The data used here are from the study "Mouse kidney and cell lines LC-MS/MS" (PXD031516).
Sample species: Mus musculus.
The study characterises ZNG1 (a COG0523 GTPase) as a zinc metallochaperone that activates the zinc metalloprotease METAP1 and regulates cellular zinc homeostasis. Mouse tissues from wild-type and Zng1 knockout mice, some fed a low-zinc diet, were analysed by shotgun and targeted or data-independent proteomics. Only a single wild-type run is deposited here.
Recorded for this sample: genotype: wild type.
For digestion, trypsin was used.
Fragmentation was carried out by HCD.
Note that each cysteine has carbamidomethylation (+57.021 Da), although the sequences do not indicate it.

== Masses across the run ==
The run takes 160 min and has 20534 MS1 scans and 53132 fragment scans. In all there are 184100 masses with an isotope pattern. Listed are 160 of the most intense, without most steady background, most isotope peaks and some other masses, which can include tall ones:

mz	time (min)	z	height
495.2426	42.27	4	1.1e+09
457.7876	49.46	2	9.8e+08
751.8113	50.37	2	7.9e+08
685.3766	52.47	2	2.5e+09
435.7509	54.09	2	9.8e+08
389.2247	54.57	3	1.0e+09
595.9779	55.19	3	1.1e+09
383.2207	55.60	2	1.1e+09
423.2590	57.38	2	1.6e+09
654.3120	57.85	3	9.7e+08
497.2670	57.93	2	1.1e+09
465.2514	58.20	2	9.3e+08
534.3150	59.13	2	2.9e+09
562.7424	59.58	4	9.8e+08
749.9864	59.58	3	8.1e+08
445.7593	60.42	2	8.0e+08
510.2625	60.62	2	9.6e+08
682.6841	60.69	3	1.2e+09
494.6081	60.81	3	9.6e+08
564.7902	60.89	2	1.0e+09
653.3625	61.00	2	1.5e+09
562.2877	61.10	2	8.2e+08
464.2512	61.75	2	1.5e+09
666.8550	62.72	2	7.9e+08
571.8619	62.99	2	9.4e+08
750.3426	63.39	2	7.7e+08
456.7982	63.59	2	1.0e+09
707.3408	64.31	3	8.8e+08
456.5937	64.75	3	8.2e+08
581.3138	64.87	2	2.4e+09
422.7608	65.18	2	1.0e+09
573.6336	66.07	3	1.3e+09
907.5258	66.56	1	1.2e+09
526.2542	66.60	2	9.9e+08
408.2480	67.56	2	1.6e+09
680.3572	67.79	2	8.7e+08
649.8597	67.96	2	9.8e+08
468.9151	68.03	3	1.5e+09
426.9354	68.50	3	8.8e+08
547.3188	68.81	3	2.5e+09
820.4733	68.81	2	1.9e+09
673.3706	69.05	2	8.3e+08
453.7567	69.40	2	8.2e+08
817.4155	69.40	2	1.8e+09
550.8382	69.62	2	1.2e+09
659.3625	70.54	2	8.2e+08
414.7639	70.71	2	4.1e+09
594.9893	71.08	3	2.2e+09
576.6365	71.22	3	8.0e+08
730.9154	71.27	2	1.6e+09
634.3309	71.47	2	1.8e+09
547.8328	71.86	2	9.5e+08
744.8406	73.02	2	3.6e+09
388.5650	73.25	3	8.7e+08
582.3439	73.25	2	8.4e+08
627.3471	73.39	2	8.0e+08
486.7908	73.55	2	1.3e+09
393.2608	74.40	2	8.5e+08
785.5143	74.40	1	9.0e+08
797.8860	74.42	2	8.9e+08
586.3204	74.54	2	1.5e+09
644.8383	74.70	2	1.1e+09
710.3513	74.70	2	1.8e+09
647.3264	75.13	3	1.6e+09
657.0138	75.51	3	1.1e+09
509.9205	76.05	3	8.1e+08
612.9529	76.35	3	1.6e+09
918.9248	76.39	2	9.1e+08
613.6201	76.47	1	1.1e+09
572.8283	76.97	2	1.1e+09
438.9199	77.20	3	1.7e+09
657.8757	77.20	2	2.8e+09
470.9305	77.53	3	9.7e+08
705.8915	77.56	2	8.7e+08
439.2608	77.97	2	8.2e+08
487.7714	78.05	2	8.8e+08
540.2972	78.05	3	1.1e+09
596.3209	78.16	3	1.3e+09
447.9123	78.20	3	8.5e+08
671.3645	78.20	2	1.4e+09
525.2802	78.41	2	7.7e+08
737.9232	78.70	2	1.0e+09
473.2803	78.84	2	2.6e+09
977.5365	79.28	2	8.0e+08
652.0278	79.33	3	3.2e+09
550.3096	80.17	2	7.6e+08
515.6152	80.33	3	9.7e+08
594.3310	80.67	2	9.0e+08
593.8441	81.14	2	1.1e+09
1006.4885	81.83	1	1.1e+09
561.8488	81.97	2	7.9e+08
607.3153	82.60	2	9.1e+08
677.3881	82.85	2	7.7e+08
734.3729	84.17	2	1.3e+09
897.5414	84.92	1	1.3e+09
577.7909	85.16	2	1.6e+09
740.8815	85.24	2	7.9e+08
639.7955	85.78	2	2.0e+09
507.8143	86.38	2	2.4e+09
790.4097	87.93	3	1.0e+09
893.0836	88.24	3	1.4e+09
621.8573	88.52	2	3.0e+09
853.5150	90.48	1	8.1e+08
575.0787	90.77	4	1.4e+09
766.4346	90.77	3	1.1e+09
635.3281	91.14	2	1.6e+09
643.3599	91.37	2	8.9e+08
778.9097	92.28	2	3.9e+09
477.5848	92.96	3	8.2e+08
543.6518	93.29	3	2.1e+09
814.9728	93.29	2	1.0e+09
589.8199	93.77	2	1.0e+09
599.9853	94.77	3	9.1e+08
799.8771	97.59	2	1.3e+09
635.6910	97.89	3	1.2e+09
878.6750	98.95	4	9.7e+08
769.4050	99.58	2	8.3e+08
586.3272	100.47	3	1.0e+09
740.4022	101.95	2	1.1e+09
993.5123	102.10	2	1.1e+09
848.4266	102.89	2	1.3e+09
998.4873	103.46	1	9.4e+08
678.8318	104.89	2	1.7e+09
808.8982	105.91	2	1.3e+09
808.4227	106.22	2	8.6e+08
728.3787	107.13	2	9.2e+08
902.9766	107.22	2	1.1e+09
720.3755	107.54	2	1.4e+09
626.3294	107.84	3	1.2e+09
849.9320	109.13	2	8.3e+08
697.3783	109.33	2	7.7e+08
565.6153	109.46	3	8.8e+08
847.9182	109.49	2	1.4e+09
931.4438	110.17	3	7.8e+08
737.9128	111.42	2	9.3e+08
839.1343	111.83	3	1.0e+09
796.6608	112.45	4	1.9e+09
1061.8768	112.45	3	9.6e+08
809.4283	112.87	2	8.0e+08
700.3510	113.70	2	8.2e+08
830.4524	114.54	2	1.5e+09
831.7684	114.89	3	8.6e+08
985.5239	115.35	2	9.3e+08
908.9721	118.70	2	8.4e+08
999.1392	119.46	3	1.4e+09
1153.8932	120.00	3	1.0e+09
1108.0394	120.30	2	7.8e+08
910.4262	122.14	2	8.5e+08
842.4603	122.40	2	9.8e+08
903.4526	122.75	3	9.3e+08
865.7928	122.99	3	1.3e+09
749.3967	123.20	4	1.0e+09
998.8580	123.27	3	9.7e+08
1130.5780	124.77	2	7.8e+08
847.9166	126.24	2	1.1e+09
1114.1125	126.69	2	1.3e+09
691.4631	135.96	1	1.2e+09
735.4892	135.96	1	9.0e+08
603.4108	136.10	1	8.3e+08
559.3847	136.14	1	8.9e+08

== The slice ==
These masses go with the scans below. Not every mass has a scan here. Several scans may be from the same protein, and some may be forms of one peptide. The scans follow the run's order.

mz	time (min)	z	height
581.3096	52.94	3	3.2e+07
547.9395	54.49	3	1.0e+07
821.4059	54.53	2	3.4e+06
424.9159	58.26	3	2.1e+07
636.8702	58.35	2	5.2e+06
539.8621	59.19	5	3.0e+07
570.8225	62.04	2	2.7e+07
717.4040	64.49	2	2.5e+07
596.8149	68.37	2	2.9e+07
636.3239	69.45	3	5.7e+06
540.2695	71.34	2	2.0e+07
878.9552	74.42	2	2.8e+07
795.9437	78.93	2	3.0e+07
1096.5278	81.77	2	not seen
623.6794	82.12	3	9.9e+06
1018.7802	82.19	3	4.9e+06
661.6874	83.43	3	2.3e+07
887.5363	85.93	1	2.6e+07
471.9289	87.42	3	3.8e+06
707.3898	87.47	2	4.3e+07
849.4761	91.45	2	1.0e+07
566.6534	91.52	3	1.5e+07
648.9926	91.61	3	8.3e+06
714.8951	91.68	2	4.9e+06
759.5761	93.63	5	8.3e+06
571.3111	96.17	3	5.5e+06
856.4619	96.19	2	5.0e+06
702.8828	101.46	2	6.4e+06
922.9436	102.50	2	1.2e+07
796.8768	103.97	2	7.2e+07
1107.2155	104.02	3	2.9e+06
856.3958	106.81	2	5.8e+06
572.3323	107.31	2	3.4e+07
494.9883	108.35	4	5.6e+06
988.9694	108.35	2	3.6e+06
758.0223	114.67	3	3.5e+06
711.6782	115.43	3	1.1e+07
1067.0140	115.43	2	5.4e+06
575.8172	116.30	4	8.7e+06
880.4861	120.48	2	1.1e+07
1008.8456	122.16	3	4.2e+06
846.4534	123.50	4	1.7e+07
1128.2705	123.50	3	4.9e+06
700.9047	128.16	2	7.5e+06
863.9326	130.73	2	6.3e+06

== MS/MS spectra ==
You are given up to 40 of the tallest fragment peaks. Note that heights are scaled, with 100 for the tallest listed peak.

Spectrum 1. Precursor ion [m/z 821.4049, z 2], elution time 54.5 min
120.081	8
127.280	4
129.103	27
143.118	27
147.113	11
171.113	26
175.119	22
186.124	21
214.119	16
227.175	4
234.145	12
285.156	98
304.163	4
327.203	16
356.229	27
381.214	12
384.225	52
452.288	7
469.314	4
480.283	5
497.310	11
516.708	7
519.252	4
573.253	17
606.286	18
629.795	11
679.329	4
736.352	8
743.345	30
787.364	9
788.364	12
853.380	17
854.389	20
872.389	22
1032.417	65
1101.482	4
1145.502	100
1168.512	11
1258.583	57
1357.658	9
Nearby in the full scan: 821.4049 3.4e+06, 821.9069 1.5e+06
Assigned peaks: y1 +R at 175.119, y2 +E at 304.163, y4 +NT at 519.252, y5 +S at 606.286, y6 +H at 743.345, y7 +E at 872.389, y8 +C at 1032.417, y8++ at 516.708, y9 +L at 1145.502, y9++ at 573.253, y10 +I at 1258.583, y10++ at 629.795, y11 +V at 1357.658, y11++ at 679.329, y12++ +N at 736.352, b2 +GI at 171.113, b3 +N at 285.156, b4 +V at 384.225, b5 +I at 497.310, b5-NH3 at 480.283, a2 at 143.118, a4 at 356.229, a5 at 469.314, internal NV-CO at 186.124, internal NV at 214.119, internal IL at 227.175, internal INV at 327.203
Best hit: GINVILCEHSNTER
Reliability: 99%

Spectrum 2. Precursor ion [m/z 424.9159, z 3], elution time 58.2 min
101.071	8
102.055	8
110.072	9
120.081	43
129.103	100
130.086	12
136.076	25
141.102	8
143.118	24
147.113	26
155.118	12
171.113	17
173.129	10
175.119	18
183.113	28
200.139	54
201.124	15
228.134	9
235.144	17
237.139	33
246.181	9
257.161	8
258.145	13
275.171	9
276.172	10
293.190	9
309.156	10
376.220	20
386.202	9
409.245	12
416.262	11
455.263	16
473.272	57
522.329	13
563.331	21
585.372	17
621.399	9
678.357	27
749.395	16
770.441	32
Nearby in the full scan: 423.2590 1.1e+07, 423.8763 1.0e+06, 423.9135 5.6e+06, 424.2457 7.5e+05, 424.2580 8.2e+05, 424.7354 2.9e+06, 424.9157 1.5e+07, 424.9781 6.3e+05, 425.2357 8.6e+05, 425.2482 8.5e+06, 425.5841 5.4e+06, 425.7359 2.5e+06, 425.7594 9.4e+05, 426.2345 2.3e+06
Assigned peaks: y1 +K at 147.113, y2 +Q at 275.171, y3 +T at 376.220, y4 +P at 473.272, y4++ at 237.139, y7 +PSL at 770.441, b2 +NL at 228.134, y1-H2O at 129.103, y1-NH3 at 130.086, y2-H2O at 257.161, y2-NH3 at 258.145, y4-H2O at 455.263, a2 at 200.139, internal SL-CO at 173.129, internal SL-H2O at 183.113, internal SL at 201.124, internal FK at 276.172, Imm-Q at 101.071, Imm-F at 120.081
Best hit: NLFKPSLPTQK
Reliability: 99%

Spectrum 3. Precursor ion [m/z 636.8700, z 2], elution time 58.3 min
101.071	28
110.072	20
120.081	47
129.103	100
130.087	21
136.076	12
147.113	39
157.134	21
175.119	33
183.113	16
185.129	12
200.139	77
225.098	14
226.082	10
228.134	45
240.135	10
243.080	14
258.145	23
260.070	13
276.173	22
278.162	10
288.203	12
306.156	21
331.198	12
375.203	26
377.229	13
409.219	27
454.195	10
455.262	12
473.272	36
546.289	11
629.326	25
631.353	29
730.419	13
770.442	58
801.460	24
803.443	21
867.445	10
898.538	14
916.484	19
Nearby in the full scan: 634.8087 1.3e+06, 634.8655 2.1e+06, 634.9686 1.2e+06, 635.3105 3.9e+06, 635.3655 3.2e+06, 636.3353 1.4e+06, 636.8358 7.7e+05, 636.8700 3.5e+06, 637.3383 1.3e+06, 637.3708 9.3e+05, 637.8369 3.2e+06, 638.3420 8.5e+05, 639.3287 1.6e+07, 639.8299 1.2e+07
The same neutral mass as scan 2, in a different charge state and at about the same time. Shared peaks include scan 2's b2, y1, y4 and y7.
Assigned peaks: y1 +K at 147.113, y4 +PTQ at 473.272, y7 +PSL at 770.442, y8 +K at 898.538, b2 +NL at 228.134, b3 +F at 375.203, y1-H2O at 129.103, y1-NH3 at 130.087, y2-NH3 at 258.145, y4-H2O at 455.262, a2 at 200.139, internal FK at 276.173, Imm-Q at 101.071, Imm-F at 120.081
Best hit: NLFKPSLPTQK
Reliability: 99%

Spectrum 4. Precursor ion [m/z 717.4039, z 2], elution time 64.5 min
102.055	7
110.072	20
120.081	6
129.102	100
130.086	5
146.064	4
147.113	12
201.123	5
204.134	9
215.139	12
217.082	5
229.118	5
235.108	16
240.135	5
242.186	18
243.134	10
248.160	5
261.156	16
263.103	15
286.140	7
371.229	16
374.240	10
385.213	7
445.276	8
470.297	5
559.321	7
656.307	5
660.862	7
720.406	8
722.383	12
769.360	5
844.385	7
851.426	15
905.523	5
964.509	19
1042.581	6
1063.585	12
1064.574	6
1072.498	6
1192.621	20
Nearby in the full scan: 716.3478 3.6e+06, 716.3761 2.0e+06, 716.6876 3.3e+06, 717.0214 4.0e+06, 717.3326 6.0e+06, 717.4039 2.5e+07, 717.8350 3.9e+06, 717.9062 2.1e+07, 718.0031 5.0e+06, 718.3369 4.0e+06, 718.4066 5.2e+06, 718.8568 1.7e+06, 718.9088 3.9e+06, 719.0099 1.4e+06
Assigned peaks: y1 +K at 147.113, y2 +G at 204.134, y3 +G at 261.156, y4 +L at 374.240, y5 +A at 445.276, y6 +N at 559.321, y7 +Y at 722.383, y8 +E at 851.426, y9 +L at 964.509, y10 +V at 1063.585, y11 +E at 1192.621, y12++ +K at 660.862, b2 +LK at 242.186, b3 +E at 371.229, b4 +V at 470.297, y1-H2O at 129.102, y1-NH3 at 130.086, internal EV-CO at 201.123, internal LE-CO at 215.139, internal EV at 229.118, internal LE at 243.134, Imm-E at 102.055
Best hit: LKEVLEYNALGGK
Reliability: 99%

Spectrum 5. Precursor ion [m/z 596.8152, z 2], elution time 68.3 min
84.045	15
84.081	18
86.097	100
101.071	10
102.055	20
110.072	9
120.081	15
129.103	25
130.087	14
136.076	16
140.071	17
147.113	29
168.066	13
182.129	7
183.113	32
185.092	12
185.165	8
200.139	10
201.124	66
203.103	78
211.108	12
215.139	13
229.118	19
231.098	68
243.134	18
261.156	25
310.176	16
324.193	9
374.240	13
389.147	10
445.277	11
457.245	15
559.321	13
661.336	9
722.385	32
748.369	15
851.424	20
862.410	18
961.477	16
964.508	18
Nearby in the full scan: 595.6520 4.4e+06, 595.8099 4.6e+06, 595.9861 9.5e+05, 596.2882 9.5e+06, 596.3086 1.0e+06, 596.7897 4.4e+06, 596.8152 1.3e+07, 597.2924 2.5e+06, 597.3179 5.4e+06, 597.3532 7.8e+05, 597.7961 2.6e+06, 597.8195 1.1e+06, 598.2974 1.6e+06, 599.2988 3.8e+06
Relative to scan 4, this peptide measures about 241.18 Da lighter. Recurring here: scan 4's y1, y3, y4, y5, y6, y7, y8 and y9. Moved by the same mass: scan 4's b4 to 229.118 (b2 here).
Assigned peaks: y1 +K at 147.113, y3 +GG at 261.156, y4 +L at 374.240, y5 +A at 445.277, y6 +N at 559.321, y7 +Y at 722.385, y8 +E at 851.424, y9 +L at 964.508, b2 +EV at 229.118, y1-H2O at 129.103, y1-NH3 at 130.087, b2-H2O at 211.108, b3-H2O at 324.193, a1 at 102.055, a2 at 201.124, internal LE-CO at 215.139, internal LE at 243.134, Imm-E-H2O at 84.045, Imm-K-NH3 at 84.081, Imm-L/I at 86.097, Imm-Y at 136.076
Best hit: EVLEYNALGGK
Reliability: 99%

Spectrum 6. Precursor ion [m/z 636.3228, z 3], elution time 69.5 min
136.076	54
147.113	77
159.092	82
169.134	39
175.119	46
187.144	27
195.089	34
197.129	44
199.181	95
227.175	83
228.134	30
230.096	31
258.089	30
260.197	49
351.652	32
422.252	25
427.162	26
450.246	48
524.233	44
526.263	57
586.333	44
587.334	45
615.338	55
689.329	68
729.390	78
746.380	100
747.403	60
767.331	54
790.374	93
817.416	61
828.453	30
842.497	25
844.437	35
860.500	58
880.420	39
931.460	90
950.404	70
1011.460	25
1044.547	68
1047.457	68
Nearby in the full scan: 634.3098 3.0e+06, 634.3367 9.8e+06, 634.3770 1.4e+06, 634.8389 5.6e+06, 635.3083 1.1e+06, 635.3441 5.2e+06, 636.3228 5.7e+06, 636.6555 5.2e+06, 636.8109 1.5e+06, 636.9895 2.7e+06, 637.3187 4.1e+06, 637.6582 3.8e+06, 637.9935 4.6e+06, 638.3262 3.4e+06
Assigned peaks: y1 +R at 175.119, y4 +STY at 526.263, y5 +Y at 689.329, y6 +T at 790.374, y7 +C at 950.404, y8 +P at 1047.457, y8++ at 524.233, b5 at 450.246, b9 at 860.500, a5 at 422.252, Imm-Y at 136.076
Best hit: GVVGHPVTLPCTYSTYR
Reliability: 99%
Looks chimeric with: ILLNAGAEINSR [z=2] - b2 at 227.175, y7 at 746.380, y8 at 817.416, y9 at 931.460, y10 at 1044.547

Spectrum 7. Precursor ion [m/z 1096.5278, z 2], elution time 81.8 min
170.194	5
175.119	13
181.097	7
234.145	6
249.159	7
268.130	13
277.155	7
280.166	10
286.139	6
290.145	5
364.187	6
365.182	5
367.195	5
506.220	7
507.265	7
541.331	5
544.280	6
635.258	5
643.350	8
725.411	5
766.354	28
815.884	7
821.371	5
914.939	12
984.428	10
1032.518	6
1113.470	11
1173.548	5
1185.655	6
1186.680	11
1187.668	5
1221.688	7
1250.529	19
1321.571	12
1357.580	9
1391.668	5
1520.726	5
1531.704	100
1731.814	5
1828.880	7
Assigned peaks: y1 +R at 175.119, y2 +D at 290.145, y4 +SE at 506.220, y5 +E at 635.258, y7 +SV at 821.371, y8 +Y at 984.428, y9 +E at 1113.470, y10 +H at 1250.529, y11 +A at 1321.571, y13 +PL at 1531.704, y13++ at 766.354, y14++ +V at 815.884, y15 +T at 1731.814, y16 +P at 1828.880, y16++ at 914.939, b2 +LY at 277.155, b3 +S at 364.187, b5-H2O at 544.280, b6-H2O at 643.350, a2 at 249.159, internal SPT-H2O at 268.130, internal SPT at 286.139
Best hit: LYSPTVPLAHEYSVESEDR
Reliability: 99%

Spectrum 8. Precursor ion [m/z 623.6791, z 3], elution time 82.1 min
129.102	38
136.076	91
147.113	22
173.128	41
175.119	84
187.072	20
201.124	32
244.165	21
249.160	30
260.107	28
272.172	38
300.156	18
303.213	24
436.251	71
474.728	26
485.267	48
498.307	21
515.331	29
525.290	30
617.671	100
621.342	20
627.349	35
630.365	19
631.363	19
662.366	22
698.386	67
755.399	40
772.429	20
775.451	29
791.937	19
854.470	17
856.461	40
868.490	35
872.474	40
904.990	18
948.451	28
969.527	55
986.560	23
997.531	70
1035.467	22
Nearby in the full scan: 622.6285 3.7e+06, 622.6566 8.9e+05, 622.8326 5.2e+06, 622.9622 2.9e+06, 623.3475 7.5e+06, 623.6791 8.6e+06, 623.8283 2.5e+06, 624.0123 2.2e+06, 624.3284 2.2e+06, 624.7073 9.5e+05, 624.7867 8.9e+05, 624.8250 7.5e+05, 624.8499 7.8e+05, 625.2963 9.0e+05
Assigned peaks: y1 +R at 175.119, y2 +P at 272.172, y6 at 772.429, y7++ +V at 436.251, y11++ at 621.342, y14++ +VLE at 791.937, y15++ +E at 856.461, b4 at 498.307, b5 +E at 627.349, b6 +A at 698.386, b8 +LG at 868.490, b9 +E at 997.531, y4-NH3 at 525.290, y6-NH3 at 755.399, y7-NH3 at 854.470, precursor-NH3+++ at 617.671, internal GE at 187.072, internal LGE at 300.156
Best hit: REVLEALGEVMVNRPR as its M+1 isotope
Reliability: 99%

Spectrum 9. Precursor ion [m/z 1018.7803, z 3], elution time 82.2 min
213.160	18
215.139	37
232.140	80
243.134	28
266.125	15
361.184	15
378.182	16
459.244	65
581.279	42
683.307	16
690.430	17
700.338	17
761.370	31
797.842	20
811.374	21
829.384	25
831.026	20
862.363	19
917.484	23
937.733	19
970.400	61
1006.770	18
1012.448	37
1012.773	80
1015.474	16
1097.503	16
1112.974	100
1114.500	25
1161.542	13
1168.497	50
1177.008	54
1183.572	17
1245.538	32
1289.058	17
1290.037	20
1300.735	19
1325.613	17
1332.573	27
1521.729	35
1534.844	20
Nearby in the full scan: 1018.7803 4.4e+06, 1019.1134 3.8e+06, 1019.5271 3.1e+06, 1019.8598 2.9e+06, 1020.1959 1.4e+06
Assigned peaks: y2 +GR at 232.140, y3 +E at 361.184, y8 at 917.484, y8++ at 459.244, y10 +ED at 1161.542, y10++ at 581.279, y14++ at 797.842, y15++ +E at 862.363, y17++ +SE at 970.400, y19++ +WV at 1112.974, y20++ +Q at 1177.008, y21++ +H at 1245.538, y22++ +S at 1289.058, y23++ +S at 1332.573, y24+++ +F at 937.733, b2 +EL at 243.134, b7 at 829.384, y6-NH3 at 700.338, y20-NH3++ at 1168.497, b7-H2O at 811.374, b9-NH3 at 1097.503, a2 at 215.139, precursor-H2O+++ at 1012.448, precursor-NH3+++ at 1012.773, internal HQ at 266.125
Best hit: ELFSSHQWVSEETCGDEDSLAREEGR as its M+1 isotope
Reliability: 99%

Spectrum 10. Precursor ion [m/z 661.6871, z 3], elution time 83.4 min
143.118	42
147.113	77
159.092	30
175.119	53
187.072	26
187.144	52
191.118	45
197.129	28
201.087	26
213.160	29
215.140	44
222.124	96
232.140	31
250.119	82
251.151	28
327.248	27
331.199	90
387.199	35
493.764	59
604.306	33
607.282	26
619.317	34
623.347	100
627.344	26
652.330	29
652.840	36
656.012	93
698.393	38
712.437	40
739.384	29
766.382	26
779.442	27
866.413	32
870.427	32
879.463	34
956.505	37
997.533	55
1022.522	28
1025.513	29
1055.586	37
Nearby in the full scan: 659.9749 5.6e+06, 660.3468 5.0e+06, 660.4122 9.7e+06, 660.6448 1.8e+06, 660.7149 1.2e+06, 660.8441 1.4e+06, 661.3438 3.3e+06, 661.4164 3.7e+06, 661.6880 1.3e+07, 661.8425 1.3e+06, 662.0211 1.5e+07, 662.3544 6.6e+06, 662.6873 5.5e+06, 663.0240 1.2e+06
Assigned peaks: y3 +PRD at 387.199, y8++ at 493.764, b5 at 627.344, b9 at 997.533, y6-NH3 at 739.384, y7-NH3 at 870.427, precursor-NH3+++ at 656.012
Best hit: REVLEALGEVMVNRPRD
Reliability: 90%

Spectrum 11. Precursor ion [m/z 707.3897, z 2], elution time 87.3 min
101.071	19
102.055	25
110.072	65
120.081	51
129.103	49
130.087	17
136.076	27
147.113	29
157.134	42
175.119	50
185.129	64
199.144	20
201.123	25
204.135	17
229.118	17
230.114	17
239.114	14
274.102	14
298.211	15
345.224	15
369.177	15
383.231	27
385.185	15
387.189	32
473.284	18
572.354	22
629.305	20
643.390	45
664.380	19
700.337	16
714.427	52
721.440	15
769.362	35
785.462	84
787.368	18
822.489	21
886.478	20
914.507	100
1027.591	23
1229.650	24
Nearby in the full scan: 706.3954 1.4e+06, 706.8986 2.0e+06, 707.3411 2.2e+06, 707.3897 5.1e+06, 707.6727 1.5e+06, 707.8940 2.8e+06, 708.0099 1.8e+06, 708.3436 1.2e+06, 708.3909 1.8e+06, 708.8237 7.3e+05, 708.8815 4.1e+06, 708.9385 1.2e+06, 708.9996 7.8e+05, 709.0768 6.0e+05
Assigned peaks: y1 +R at 175.119, y3 +AV at 345.224, y4 +Q at 473.284, y5 +V at 572.354, y6 +A at 643.390, y7 +A at 714.427, y8 +A at 785.462, y9 +E at 914.507, y10 +I at 1027.591, y12 +SD at 1229.650, b2 +LA at 185.129, b4 +SD at 387.189, b4-H2O at 369.177, a2 at 157.134, internal DI-CO at 201.123, internal DI at 229.118, internal ASD at 274.102, Imm-Q at 101.071, Imm-E at 102.055
Best hit: LASDIEAAAVQAVR
Reliability: 99%

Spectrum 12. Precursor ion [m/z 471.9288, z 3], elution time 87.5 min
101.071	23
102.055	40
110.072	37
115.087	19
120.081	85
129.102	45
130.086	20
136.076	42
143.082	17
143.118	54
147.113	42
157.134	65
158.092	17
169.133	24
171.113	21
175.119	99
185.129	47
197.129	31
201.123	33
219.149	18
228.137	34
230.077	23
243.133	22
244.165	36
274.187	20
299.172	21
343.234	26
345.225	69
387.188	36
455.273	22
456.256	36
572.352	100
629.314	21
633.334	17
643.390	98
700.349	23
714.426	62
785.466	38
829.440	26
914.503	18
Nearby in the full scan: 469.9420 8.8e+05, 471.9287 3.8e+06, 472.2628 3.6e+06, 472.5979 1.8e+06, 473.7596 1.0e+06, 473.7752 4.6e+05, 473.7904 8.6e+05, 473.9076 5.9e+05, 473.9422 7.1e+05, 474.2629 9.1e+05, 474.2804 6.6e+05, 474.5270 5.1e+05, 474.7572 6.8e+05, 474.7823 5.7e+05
Same neutral mass as scan 11, at another charge and at about the same time. The peaks in common include that scan's b4, y1, y3, y5, y6, y7, y8 and y9.
Assigned peaks: y1 +R at 175.119, y2 +V at 274.187, y3 +A at 345.225, y5 +VQ at 572.352, y6 +A at 643.390, y7 +A at 714.426, y8 +A at 785.466, y9 +E at 914.503, b2 +LA at 185.129, b4 +SD at 387.188, b6 +IE at 629.314, b7 +A at 700.349, y1-NH3 at 158.092, y4-H2O at 455.273, y4-NH3 at 456.256, a2 at 157.134, a3 at 244.165, internal AA-CO at 115.087, internal AA at 143.082, internal AV-CO at 143.118, internal AV at 171.113, internal IE at 243.133, internal AVQ at 299.172, Imm-Q at 101.071, Imm-E at 102.055
Best hit: LASDIEAAAVQAVR
Reliability: 99%

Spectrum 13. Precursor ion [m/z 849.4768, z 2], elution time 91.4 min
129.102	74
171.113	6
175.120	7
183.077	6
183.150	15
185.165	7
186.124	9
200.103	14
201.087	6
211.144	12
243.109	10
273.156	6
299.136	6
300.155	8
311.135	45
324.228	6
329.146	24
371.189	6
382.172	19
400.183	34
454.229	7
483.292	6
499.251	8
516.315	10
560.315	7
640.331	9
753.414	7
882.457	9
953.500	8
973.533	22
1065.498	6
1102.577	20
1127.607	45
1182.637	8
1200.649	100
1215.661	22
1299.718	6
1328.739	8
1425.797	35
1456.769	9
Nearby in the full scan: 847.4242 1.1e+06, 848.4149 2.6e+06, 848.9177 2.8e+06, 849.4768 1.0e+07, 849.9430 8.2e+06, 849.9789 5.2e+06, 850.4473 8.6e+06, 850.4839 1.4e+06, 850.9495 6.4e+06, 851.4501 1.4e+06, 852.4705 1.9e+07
Assigned peaks: y1 +R at 175.120, y4 +EVL at 516.315, y9 at 973.533, y10 +E at 1102.577, y11 +L at 1215.661, y12 +I at 1328.739, y13 +P at 1425.797, b3 +SGK at 273.156, b5 +PI at 483.292, b12 at 1182.637, b15-H2O++ at 753.414, internal LEG at 300.155, internal PIL at 324.228
Best hit: SGKPILEGTALDEVLR
Reliability: 90%

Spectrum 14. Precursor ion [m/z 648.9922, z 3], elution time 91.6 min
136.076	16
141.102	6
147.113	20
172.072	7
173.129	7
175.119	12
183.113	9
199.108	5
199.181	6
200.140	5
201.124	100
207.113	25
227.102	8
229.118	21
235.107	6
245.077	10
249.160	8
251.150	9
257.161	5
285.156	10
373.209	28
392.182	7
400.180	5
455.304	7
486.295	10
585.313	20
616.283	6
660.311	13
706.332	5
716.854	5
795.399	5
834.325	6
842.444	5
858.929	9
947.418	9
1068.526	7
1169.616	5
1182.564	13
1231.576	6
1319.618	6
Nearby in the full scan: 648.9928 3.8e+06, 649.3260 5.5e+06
Assigned peaks: y1 +K at 147.113, y3 +PE at 373.209, y4 +L at 486.295, y7 +GHD at 795.399, y10 +NLC at 1182.564, y11 +H at 1319.618, y11++ at 660.311, y12++ +I at 716.854, y15++ +GNI at 858.929, b2 +DL at 229.118, b4 +GN at 400.180, a2 at 201.124, internal GN at 172.072, internal PE-CO at 199.108, internal PE at 227.102, internal IH at 251.150, internal LGN at 285.156
Best hit: DLGNIIHNLCGHDLPEK
Reliability: 99%

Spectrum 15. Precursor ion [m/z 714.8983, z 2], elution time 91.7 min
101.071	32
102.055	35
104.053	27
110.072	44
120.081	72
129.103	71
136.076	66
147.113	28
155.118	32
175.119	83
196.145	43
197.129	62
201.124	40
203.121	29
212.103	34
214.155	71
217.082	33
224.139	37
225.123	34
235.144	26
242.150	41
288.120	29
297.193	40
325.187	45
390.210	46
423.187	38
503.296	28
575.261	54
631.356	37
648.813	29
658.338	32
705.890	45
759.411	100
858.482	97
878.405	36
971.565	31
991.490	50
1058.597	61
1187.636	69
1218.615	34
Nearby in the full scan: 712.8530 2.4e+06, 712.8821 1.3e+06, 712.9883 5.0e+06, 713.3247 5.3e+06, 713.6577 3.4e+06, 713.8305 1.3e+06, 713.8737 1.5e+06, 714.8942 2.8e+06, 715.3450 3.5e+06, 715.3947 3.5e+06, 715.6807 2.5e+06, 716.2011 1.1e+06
Assigned peaks: y1 +R at 175.119, y3 +SQ at 390.210, y4 +L at 503.296, y5 +Q at 631.356, y6 +Q at 759.411, y7 +V at 858.482, y8 +L at 971.565, y9 +S at 1058.597, y10 +E at 1187.636, b2 +QL at 242.150, b2-H2O at 224.139, b2-NH3 at 225.123, a1 at 101.071, a2 at 214.155, precursor-H2O++ at 705.890, internal SL at 201.124, internal ES at 217.082, Imm-E at 102.055
Best hit: QLESLVQQLSQR
Reliability: 99%

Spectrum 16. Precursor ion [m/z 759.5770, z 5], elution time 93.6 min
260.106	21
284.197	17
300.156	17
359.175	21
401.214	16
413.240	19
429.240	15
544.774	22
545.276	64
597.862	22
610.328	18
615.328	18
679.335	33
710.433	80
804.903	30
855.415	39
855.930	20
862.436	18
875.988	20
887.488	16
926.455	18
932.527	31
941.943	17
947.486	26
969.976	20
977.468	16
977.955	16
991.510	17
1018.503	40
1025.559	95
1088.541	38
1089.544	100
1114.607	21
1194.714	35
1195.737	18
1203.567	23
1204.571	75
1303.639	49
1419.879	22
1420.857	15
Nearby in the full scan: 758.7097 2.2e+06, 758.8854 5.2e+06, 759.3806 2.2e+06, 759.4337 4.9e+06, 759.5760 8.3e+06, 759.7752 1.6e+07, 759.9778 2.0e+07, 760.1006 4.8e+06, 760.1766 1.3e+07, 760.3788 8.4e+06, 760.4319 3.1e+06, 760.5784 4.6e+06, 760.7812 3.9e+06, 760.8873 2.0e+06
Assigned peaks: y15++ at 804.903, y16++ +T at 855.415, y18++ +AL at 947.486, b18-H2O++ at 941.943, b19-H2O++ at 977.468, b19-NH3++ at 977.955
Best hit: ASAMSSQLHSLTHFSDISALTGGTAHLDEDQNPVKK
Reliability: 60%

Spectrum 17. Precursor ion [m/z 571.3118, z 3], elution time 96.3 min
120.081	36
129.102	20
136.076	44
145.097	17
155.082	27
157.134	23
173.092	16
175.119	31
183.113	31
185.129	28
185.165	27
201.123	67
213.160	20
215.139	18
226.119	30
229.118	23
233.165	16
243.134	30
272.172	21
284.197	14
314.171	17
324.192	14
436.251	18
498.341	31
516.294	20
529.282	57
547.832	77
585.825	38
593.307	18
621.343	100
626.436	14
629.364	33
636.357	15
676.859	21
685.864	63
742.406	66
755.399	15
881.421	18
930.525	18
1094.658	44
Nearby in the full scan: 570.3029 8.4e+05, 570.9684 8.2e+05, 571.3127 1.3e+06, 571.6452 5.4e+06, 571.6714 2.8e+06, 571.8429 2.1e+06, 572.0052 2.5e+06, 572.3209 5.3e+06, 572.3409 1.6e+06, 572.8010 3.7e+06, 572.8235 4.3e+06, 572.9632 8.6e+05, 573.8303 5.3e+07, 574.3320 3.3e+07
Assigned peaks: y1 +R at 175.119, y2 +P at 272.172, y7++ at 436.251, y9++ +GE at 529.282, y10++ +L at 585.825, y11++ +A at 621.343, y12++ +E at 685.864, y13++ +L at 742.406, b2 +EV at 229.118, y6-NH3 at 755.399, y12-H2O++ at 676.859, b3-H2O at 324.192, a2 at 201.123, internal AL-CO at 157.134, internal AL at 185.129, internal VL-CO at 185.165, internal VL at 213.160, internal LE-CO at 215.139, internal LE at 243.134, internal LEA at 314.171
Best hit: EVLEALGEVMVNRPR
Reliability: 99%

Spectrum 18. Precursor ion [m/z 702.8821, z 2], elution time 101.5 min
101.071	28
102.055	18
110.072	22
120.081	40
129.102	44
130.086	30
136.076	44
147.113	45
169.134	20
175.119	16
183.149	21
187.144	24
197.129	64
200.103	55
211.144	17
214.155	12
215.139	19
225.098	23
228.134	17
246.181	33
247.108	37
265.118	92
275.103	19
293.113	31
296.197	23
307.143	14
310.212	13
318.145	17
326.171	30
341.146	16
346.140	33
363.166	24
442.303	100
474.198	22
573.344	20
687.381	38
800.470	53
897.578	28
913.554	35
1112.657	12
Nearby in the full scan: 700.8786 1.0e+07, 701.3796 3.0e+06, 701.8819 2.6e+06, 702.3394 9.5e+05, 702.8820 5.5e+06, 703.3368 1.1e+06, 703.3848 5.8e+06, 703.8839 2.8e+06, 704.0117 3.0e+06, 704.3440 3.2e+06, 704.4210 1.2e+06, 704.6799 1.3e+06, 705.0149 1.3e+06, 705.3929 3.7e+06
Assigned peaks: y1 +K at 147.113, y2 +V at 246.181, y4 +PV at 442.303, y5 +M at 573.344, y6 +N at 687.381, y7 +L at 800.470, y8 +L at 913.554, y10 +AQ at 1112.657, b2 +EY at 293.113, y1-H2O at 129.102, y1-NH3 at 130.086, b2-H2O at 275.103, b3-H2O at 346.140, b4-H2O at 474.198, a1 at 102.055, a2 at 265.118, internal PV-CO at 169.134, internal PV at 197.129, internal AQ at 200.103, internal LN at 228.134, internal PVV at 296.197, internal YAQ at 363.166, Imm-Q at 101.071, Imm-Y at 136.076
Best hit: EYAQLLNMPVVK
Reliability: 99%

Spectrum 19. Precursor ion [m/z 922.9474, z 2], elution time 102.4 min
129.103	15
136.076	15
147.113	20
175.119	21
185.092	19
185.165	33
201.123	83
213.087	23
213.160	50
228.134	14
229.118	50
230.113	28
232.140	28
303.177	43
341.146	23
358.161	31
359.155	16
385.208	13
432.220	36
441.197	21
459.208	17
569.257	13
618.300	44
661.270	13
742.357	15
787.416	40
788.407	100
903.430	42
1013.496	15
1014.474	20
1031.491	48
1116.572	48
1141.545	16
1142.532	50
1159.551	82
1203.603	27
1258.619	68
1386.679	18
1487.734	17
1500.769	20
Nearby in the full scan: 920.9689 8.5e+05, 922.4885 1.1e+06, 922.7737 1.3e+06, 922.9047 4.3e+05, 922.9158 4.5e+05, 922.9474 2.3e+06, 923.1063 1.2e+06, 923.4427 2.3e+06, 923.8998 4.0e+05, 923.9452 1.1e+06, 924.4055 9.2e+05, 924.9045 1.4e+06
Assigned peaks: y1 +R at 175.119, y2 +G at 232.140, y3 +A at 303.177, y4 +E at 432.220, y5 +W at 618.300, y7 +GL at 788.407, y8 +D at 903.430, y9 +Q at 1031.491, y10 +Q at 1159.551, y11 +V at 1258.619, y12 +Q at 1386.679, y13 +T at 1487.734, b2 +DI at 229.118, b3 +E at 358.161, b4 +T at 459.208, y10-H2O at 1141.545, y10-NH3 at 1142.532, b4-H2O at 441.197, b5-H2O at 569.257, a2 at 201.123, internal QV at 228.134, internal TQ at 230.113, internal ETQ-H2O at 341.146, internal ETQ at 359.155
Best hit: DIETQVQQDGLWEAGR
Reliability: 99%

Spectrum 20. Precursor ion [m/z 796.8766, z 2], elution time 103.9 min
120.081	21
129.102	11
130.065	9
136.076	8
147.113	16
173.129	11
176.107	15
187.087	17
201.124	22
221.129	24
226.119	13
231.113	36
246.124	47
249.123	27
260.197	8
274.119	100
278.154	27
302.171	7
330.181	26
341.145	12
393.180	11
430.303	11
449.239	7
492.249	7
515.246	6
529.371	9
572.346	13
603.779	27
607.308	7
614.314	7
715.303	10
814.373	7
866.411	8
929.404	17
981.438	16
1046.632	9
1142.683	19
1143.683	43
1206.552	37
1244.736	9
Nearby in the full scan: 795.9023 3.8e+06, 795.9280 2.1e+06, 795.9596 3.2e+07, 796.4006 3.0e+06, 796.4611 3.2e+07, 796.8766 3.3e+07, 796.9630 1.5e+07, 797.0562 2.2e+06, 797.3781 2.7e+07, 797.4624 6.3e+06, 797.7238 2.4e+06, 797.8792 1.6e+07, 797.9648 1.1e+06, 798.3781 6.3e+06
Assigned peaks: y1 +K at 147.113, y2 +M at 278.154, y3 +D at 393.180, y4 +V at 492.249, y7 +CTL at 866.411, y8 +D at 981.438, y10 +PQ at 1206.552, y10++ at 603.779, b2 +SW at 274.119, y1-H2O at 129.102, a2 at 246.124, internal PQ at 226.119, internal PQD at 341.145, internal PQDCTL at 715.303
Best hit: SWLPQDCTLVDMK
Reliability: 99%
Looks chimeric with: FTVTPSTTQVVGILK [z=2] - b2 at 249.123, y2 at 260.197, y4 at 430.303, b4 at 449.239, y5 at 529.371, y11 at 1142.683

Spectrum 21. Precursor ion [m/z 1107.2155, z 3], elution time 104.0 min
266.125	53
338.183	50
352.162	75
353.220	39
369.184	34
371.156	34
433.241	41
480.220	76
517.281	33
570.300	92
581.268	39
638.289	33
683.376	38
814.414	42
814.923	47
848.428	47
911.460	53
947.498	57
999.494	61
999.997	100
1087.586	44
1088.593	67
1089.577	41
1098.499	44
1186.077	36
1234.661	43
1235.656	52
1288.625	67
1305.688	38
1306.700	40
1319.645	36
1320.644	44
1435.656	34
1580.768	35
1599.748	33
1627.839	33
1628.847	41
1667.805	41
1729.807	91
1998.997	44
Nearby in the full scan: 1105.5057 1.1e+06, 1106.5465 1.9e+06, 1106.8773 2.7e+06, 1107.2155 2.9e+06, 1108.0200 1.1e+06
Assigned peaks: y14 at 1580.768, y15 +S at 1667.805, y19-H2O++ at 1098.499, b10-H2O at 1087.586, b11-H2O at 1234.661, b10-H2O iso1 at 1088.593, b11-H2O iso1 at 1235.656
Best hit: EAEFTKSIAKFFDHSGTLVMDAYEPEISR as its M+1 isotope
Reliability: 60%
Runners-up: RMAMGVSALTHSPSSSSISSVSSVASSVGGRPSR - 10%
The fragments do not clearly separate these candidates.

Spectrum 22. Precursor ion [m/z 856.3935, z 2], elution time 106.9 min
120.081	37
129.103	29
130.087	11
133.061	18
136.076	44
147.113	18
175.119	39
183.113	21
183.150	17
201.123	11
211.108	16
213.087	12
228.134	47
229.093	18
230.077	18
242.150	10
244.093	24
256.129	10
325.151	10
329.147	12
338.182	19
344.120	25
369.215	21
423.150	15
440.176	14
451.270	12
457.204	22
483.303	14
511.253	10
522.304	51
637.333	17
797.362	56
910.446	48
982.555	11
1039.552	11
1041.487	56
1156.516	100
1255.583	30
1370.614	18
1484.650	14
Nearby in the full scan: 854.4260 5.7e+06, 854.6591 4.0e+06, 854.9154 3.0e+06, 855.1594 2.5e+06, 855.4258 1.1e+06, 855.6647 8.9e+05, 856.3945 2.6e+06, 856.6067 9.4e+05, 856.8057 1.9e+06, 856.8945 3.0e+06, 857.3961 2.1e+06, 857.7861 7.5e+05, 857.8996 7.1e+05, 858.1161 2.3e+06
Assigned peaks: y1 +R at 175.119, y2 +Y at 338.182, y3 +L at 451.270, y4 +A at 522.304, y5 +D at 637.333, y6 +C at 797.362, y7 +L at 910.446, y8 +M at 1041.487, y9 +D at 1156.516, y10 +V at 1255.583, y11 +D at 1370.614, y12 +N at 1484.650, b2 +LN at 228.134, b4 +ND at 457.204, b2-NH3 at 211.108, b3-NH3 at 325.151, b4-NH3 at 440.176, internal NN at 229.093, internal ND at 230.077, internal NDV at 329.147, internal NND at 344.120, Imm-Y at 136.076
Best hit: LNNDVDMLCDALYR
Reliability: 99%

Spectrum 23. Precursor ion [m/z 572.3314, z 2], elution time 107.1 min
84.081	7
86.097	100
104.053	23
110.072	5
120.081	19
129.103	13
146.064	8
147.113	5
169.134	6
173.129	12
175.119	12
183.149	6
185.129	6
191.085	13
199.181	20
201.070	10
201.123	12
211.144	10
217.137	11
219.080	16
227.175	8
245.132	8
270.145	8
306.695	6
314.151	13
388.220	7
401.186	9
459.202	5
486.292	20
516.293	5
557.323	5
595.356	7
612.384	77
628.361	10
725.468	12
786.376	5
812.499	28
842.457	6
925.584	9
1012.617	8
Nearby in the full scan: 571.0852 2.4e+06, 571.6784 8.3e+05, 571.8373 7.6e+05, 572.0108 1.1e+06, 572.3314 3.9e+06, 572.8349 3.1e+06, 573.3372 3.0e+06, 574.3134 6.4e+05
Assigned peaks: y1 +R at 175.119, y5 at 612.384, y5++ at 306.695, y6 +L at 725.468, y7 +S at 812.499, y8 +L at 925.584, y9 +S at 1012.617, b2 +MS at 219.080, y5-NH3 at 595.356, b2-H2O at 201.070, b3-H2O at 314.151, b4-H2O at 401.186, a2 at 191.085, internal SL-CO at 173.129, internal LP-CO at 183.149, internal LI-CO at 199.181, internal SL at 201.123, internal LP at 211.144, internal LI at 227.175, Imm-L/I at 86.097, Imm-M at 104.053
Best hit: MSLSLPLINR
Reliability: 99%

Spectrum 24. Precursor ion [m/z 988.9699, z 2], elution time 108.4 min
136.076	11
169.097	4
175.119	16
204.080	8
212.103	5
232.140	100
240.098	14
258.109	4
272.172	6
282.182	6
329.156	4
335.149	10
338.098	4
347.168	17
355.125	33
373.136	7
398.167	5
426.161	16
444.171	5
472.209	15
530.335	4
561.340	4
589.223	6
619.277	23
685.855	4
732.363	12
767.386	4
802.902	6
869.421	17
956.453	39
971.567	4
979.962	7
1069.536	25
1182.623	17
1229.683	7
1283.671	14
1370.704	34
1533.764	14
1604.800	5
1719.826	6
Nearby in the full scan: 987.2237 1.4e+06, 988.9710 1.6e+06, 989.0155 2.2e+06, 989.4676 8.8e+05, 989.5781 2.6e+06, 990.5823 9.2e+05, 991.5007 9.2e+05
Assigned peaks: y1 +R at 175.119, y2 +C at 335.149, y3 +H at 472.209, y4 +F at 619.277, y5 +I at 732.363, y6 +H at 869.421, y7 +S at 956.453, y8 +L at 1069.536, y9 +L at 1182.623, y10 +T at 1283.671, y11 +S at 1370.704, y11++ at 685.855, y12 +Y at 1533.764, y12++ at 767.386, y13 +A at 1604.800, y13++ at 802.902, y14 +D at 1719.826, b2 +EQ at 258.109, b3 +D at 373.136, b4 +A at 444.171, b2-H2O at 240.098, b3-H2O at 355.125, b4-H2O at 426.161, b5-H2O at 589.223, precursor-H2O++ at 979.962, Imm-Y at 136.076
Best hit: EQDAYSTLLSHIFHCR
Reliability: 99%

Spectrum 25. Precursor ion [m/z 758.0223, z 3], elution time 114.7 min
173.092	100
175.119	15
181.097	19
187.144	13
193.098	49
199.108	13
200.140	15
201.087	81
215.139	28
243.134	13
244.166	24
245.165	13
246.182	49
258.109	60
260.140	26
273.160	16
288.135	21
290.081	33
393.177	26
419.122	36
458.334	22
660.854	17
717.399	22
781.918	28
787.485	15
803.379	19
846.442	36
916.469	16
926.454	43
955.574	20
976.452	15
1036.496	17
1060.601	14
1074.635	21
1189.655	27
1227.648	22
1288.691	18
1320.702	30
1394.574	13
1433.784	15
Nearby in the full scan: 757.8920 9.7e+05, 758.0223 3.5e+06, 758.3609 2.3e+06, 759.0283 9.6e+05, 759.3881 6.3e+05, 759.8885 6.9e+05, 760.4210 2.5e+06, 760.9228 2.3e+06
Assigned peaks: y2 +VK at 246.182, y4 +IV at 458.334, y9 at 1074.635, y10 +D at 1189.655, y11 +M at 1320.702, y11++ at 660.854, y12 +L at 1433.784, y12++ at 717.399, y13++ +E at 781.918, y14++ +E at 846.442, y15++ +C at 926.454, y17++ +GY at 1036.496, b2 +AE at 201.087, b3 +G at 258.109, y8-H2O at 955.574, a2 at 173.092, internal EL-CO at 215.139, internal EL at 243.134, internal CE at 290.081, internal CEE at 419.122
Best hit: AEGYCEELMDTFRPDIVVK
Reliability: 90%

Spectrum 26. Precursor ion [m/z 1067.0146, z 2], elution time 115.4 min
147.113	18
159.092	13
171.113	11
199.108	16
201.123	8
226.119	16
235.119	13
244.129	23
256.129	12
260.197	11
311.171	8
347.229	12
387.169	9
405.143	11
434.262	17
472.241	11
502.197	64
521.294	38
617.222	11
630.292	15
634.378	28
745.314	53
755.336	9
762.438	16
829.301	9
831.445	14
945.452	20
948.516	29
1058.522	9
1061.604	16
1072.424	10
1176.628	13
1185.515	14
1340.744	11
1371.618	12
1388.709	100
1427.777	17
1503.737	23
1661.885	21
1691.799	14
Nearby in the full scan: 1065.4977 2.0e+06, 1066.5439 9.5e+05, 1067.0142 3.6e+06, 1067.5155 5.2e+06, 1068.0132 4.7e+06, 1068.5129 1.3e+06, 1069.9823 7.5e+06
Assigned peaks: y1 +K at 147.113, y2 +L at 260.197, y3 +S at 347.229, y4 +S at 434.262, y5 +S at 521.294, y6 +L at 634.378, y7 +Q at 762.438, y8 +W at 948.516, y9 +I at 1061.604, y10 +D at 1176.628, y12 +PD at 1388.709, y13 +D at 1503.737, y15 +GM at 1691.799, y17++ +PT at 945.452, b2 +KD at 244.129, b6 at 630.292, b7 +D at 745.314, b10 +PDD at 1072.424, b11 +I at 1185.515, b2-H2O at 226.119, internal PT-CO at 171.113, internal PT at 199.108, internal LS at 201.123, internal PTG at 256.129, internal PTGM at 387.169, internal TGMD at 405.143, internal PTGMD at 502.197, internal PDDIWQ at 755.336, Imm-W at 159.092
Best hit: KDPTGMDPDDIWQLSSSLK
Reliability: 99%

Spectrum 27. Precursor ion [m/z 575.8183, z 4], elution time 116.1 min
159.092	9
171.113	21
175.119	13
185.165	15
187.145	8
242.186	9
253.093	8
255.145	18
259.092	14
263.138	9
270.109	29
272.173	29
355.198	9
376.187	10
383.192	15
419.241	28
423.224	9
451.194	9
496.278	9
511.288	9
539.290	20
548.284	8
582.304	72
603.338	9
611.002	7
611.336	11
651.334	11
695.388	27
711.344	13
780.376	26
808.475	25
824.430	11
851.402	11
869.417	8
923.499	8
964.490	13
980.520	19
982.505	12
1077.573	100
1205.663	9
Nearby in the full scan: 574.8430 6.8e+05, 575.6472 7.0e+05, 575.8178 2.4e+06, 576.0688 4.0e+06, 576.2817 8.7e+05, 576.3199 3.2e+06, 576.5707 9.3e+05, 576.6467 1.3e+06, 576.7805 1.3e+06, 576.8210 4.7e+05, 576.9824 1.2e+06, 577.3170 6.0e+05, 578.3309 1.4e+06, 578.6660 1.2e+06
Assigned peaks: y1 +R at 175.119, y2 +P at 272.173, y3 +F at 419.241, y4 +Y at 582.304, y5 +L at 695.388, y6 +L at 808.475, y7 +D at 923.499, y8 +G at 980.520, y9 +P at 1077.573, y9++ at 539.290, y10 +K at 1205.663, y10++ at 603.338, y15+++ at 611.002, b2 +IG at 171.113, b8 at 869.417, b9 +L at 982.505, y2-NH3 at 255.145, b8-H2O at 851.402, b9-H2O at 964.490, internal LK at 242.186, internal HD at 253.093, internal PGD at 270.109, internal DFL at 376.187, internal PGDL at 383.192, internal PTHD at 451.194, internal PGDLL at 496.278, internal PTHDFL at 711.344, y15+++ iso1 at 611.336
Best hit: IGTPTHDFLLKPGDLLYFPR
Reliability: 99%

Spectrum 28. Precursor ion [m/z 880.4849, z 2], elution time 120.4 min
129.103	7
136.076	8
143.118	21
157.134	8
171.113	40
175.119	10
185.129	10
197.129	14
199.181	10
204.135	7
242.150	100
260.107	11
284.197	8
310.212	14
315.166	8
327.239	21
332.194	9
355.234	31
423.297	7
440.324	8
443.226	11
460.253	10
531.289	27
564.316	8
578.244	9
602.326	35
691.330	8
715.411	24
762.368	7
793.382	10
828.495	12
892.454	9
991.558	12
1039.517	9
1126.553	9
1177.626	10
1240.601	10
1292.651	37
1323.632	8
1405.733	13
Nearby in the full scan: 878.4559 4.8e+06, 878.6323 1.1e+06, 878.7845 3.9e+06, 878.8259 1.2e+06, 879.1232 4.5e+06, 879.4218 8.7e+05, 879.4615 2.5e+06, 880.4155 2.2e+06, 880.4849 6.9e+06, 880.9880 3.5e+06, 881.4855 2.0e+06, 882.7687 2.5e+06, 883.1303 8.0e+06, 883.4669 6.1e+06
Assigned peaks: y2 +GK at 204.135, y3 +Q at 332.194, y4 +Q at 460.253, y5 +A at 531.289, y6 +A at 602.326, y7 +L at 715.411, y8 +L at 828.495, y9 +Y at 991.558, y11 +GE at 1177.626, y12 +N(+0.98) at 1292.651, y13 +L at 1405.733, b2 +GL at 171.113, b3 +A at 242.150, b4 +L at 355.234, y1-H2O at 129.103, y3-NH3 at 315.166, y4-NH3 at 443.226, a2 at 143.118, a4 at 327.239, internal LA-CO at 157.134, internal LA at 185.129, Imm-Y at 136.076
Best hit: GLALLN(+0.98)GEYLLAAQQGK
Reliability: 99%

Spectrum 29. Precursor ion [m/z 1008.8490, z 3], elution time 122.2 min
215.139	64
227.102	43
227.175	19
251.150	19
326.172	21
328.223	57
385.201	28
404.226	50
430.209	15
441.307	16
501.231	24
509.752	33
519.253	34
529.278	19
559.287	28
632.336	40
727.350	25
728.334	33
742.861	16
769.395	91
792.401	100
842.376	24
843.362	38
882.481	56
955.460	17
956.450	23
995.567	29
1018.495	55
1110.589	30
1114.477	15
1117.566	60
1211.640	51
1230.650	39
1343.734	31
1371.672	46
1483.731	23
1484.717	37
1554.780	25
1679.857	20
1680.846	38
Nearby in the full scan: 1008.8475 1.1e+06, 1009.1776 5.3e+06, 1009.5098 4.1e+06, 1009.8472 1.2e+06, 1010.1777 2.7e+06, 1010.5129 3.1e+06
Assigned peaks: y3 +TQR at 404.226, y4 +D at 519.253, y5 +L at 632.336, y6 +H at 769.395, y6++ at 385.201, y7 +I at 882.481, y8 +I at 995.567, y9 +D at 1110.589, y11 +CT at 1371.672, b2 +TL at 215.139, b3 +L at 328.223, b4 +I at 441.307, b11 at 1211.640, b14 +LDD at 1554.780, internal LL at 227.175, internal IH at 251.150
Best hit: TLLIVSHDQGFLDDVCTDIIHLDTQR
Reliability: 90%

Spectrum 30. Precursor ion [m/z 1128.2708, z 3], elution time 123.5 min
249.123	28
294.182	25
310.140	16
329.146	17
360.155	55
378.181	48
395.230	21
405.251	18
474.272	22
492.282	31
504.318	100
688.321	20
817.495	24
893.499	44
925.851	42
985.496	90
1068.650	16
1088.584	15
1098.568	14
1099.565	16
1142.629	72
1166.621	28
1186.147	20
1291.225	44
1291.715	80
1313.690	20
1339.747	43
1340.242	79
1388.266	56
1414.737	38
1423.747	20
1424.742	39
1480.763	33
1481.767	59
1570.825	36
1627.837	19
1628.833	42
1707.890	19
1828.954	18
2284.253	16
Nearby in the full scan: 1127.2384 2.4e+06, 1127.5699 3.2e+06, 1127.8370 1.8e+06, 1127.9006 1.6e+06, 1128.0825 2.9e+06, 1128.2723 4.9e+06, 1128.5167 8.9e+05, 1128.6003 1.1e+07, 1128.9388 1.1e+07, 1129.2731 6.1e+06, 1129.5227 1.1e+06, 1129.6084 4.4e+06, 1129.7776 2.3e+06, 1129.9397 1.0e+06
Assigned peaks: y2 +FK at 294.182, y4 +PL at 504.318, y7 +GQK at 817.495, y10 +GYE at 1166.621, y11 +F at 1313.690, y12 +T at 1414.737, y14 +GV at 1570.825, y15 +H at 1707.890, y21 at 2284.253, y21++ at 1142.629, y22++ +S at 1186.147, y24++ +PL at 1291.225, y25++ +P at 1339.747, y26++ +P at 1388.266, b2 +FT at 249.123, b3-H2O at 378.181, internal PDP at 310.140, internal FPD at 360.155, internal PPLS at 395.230, internal PPPL at 405.251, internal PPPLS at 492.282, y25++ iso1 at 1340.242
Best hit: FTFPDPPPLSPPVLGLHGVTFGYEGQKPLFK
Reliability: 90%

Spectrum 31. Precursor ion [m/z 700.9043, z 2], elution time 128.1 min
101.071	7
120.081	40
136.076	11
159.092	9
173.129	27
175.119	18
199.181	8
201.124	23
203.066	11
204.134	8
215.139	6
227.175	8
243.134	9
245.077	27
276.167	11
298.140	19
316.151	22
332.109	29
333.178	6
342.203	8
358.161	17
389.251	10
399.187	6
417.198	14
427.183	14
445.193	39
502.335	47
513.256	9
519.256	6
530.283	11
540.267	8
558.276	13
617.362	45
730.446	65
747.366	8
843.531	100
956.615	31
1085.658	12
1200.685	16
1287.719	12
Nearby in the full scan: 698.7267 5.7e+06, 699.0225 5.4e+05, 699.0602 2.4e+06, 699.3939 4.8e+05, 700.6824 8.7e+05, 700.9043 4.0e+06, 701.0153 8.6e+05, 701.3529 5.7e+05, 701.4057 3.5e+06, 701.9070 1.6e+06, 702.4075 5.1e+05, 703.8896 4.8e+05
Assigned peaks: y1 +R at 175.119, y2 +T at 276.167, y3 +L at 389.251, y4 +I at 502.335, y5 +D at 617.362, y6 +I at 730.446, y7 +L at 843.531, y8 +I at 956.615, y9 +E at 1085.658, y10 +D at 1200.685, y11 +S at 1287.719, b2 +LS at 201.124, b3 +D at 316.151, b4 +E at 445.193, b5 +I at 558.276, b3-H2O at 298.140, b4-H2O at 427.183, b5-H2O at 540.267, a2 at 173.129, a4 at 417.198, a5 at 530.283, internal IL-CO at 199.181, internal SD at 203.066, internal LT at 215.139, internal IL at 227.175, internal EI at 243.134, internal DE at 245.077, internal SDE at 332.109, internal LID at 342.203, internal DEI at 358.161
Best hit: LSDEILIDILTR
Reliability: 99%

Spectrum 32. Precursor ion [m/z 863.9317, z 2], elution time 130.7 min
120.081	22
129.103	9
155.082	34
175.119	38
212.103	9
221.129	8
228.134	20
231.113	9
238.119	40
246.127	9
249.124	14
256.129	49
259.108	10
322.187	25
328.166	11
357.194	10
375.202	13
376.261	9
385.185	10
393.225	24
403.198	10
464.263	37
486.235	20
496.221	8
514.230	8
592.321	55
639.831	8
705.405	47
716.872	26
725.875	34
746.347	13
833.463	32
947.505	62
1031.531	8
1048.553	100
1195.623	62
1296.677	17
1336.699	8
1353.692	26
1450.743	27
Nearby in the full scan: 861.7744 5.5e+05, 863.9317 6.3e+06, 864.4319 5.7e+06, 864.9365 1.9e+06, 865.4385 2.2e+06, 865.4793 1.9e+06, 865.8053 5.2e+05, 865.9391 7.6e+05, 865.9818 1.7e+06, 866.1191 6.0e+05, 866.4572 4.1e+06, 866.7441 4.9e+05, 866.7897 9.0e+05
Assigned peaks: y1 +R at 175.119, y2 +F at 322.187, y3 +A at 393.225, y4 +A at 464.263, y5 +Q at 592.321, y6 +I at 705.405, y7 +Q at 833.463, y8 +N at 947.505, y9 +T at 1048.553, y10 +F at 1195.623, y11 +T at 1296.677, y12 +G at 1353.692, y13 +P at 1450.743, y13++ at 725.875, y9-NH3 at 1031.531, y11-H2O++ at 639.831, y13-H2O++ at 716.872, b2-H2O at 259.108, b5-H2O at 514.230, a2 at 249.124, internal PG at 155.082, internal TPG-H2O at 238.119, internal TPG at 256.129, internal PGTF at 403.198, Imm-F at 120.081
Best hit: (+27.99)-FTPGTFTNQIQAAFR
Reliability: 90%

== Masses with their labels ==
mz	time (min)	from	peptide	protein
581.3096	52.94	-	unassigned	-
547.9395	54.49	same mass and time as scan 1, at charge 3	GINVILCEHSNTER	Nif3l1
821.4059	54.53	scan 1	GINVILCEHSNTER	Nif3l1
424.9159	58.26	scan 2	NLFKPSLPTQK	H6pd
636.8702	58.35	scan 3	NLFKPSLPTQK	H6pd
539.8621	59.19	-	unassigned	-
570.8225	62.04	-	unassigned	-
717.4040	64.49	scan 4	LKEVLEYNALGGK	Fdps
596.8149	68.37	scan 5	EVLEYNALGGK	Fdps
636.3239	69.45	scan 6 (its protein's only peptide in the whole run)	GVVGHPVTLPCTYSTYR	Havcr1 (rests on one peptide)
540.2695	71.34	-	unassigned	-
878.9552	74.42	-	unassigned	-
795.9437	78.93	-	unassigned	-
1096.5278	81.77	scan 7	LYSPTVPLAHEYSVESEDR	Riox2
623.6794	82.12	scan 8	REVLEALGEVMVNRPR as its M+1 isotope	Abcf1
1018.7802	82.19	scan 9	ELFSSHQWVSEETCGDEDSLAREEGR as its M+1 isotope	Ptpn1
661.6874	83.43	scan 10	REVLEALGEVMVNRPRD	Abcf1
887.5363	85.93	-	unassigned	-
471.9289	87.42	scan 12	LASDIEAAAVQAVR	H6pd
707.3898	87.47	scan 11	LASDIEAAAVQAVR	H6pd
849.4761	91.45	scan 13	SGKPILEGTALDEVLR	Haus3
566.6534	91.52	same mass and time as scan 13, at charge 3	SGKPILEGTALDEVLR	Haus3
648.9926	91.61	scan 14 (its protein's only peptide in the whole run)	DLGNIIHNLCGHDLPEK	Pik3r4 (rests on one peptide)
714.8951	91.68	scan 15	QLESLVQQLSQR	Haus3
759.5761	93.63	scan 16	ASAMSSQLHSLTHFSDISALTGGTAHLDEDQNPVKK (uncertain)	Ngdn, if the peptide is right
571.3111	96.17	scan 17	EVLEALGEVMVNRPR	Abcf1
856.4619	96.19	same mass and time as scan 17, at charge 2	EVLEALGEVMVNRPR	Abcf1
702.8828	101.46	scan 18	EYAQLLNMPVVK	Haus3
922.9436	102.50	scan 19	DIETQVQQDGLWEAGR	H6pd
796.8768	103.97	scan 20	SWLPQDCTLVDMK	Paics
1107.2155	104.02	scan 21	EAEFTKSIAKFFDHSGTLVMDAYEPEISR as its M+1 isotope (uncertain)	Spcs2, if the peptide is right
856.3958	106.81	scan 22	LNNDVDMLCDALYR	Haus3
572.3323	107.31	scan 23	MSLSLPLINR	H6pd
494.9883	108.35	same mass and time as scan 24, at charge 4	EQDAYSTLLSHIFHCR	H6pd
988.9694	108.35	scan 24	EQDAYSTLLSHIFHCR	H6pd
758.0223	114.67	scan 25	AEGYCEELMDTFRPDIVVK	Fbxo6
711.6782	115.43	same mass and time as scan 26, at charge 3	KDPTGMDPDDIWQLSSSLK	Spcs2
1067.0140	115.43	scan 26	KDPTGMDPDDIWQLSSSLK	Spcs2
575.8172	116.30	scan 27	IGTPTHDFLLKPGDLLYFPR	Riox2
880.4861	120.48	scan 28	GLALLN(+0.98)GEYLLAAQQGK	Wdr18
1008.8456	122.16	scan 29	TLLIVSHDQGFLDDVCTDIIHLDTQR	Abcf1
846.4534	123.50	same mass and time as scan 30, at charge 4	FTFPDPPPLSPPVLGLHGVTFGYEGQKPLFK	Abcf1
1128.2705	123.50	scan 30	FTFPDPPPLSPPVLGLHGVTFGYEGQKPLFK	Abcf1
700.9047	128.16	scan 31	LSDEILIDILTR	Hk1
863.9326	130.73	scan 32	(+27.99)-FTPGTFTNQIQAAFR	Rpsa

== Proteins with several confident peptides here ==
- Scans 2, 3, 11, 12, 19, 23 and 24: 5 peptides of GDH/6PGL endoplasmic bifunctional protein (H6pd, Q8CFX1). These scans cover residues 120-135, 414-424, 452-467, 565-578 and 727-736 of its 789 residues.
- Scans 4 and 5: 2 peptides of Farnesyl pyrophosphate synthase (Fdps, Q920E5). These scans cover residues 45-57 of its 353 residues.
- Scans 7 and 27: 2 peptides of Ribosomal oxygenase 2 (Riox2, Q8CD15). These scans cover residues 198-236 of its 465 residues.
- Scans 8, 10, 17, 29 and 30: 5 peptides of ATP-binding cassette sub-family F member 1 (Abcf1, Q6P542). These scans cover residues 492-517, 604-634 and 821-837 of its 837 residues.
- Scans 13, 15, 18 and 22: 4 peptides of HAUS augmin-like complex subunit 3 (Haus3, Q8QZX2). These scans cover residues 67-82, 342-353, 404-415 and 503-516 of its 570 residues.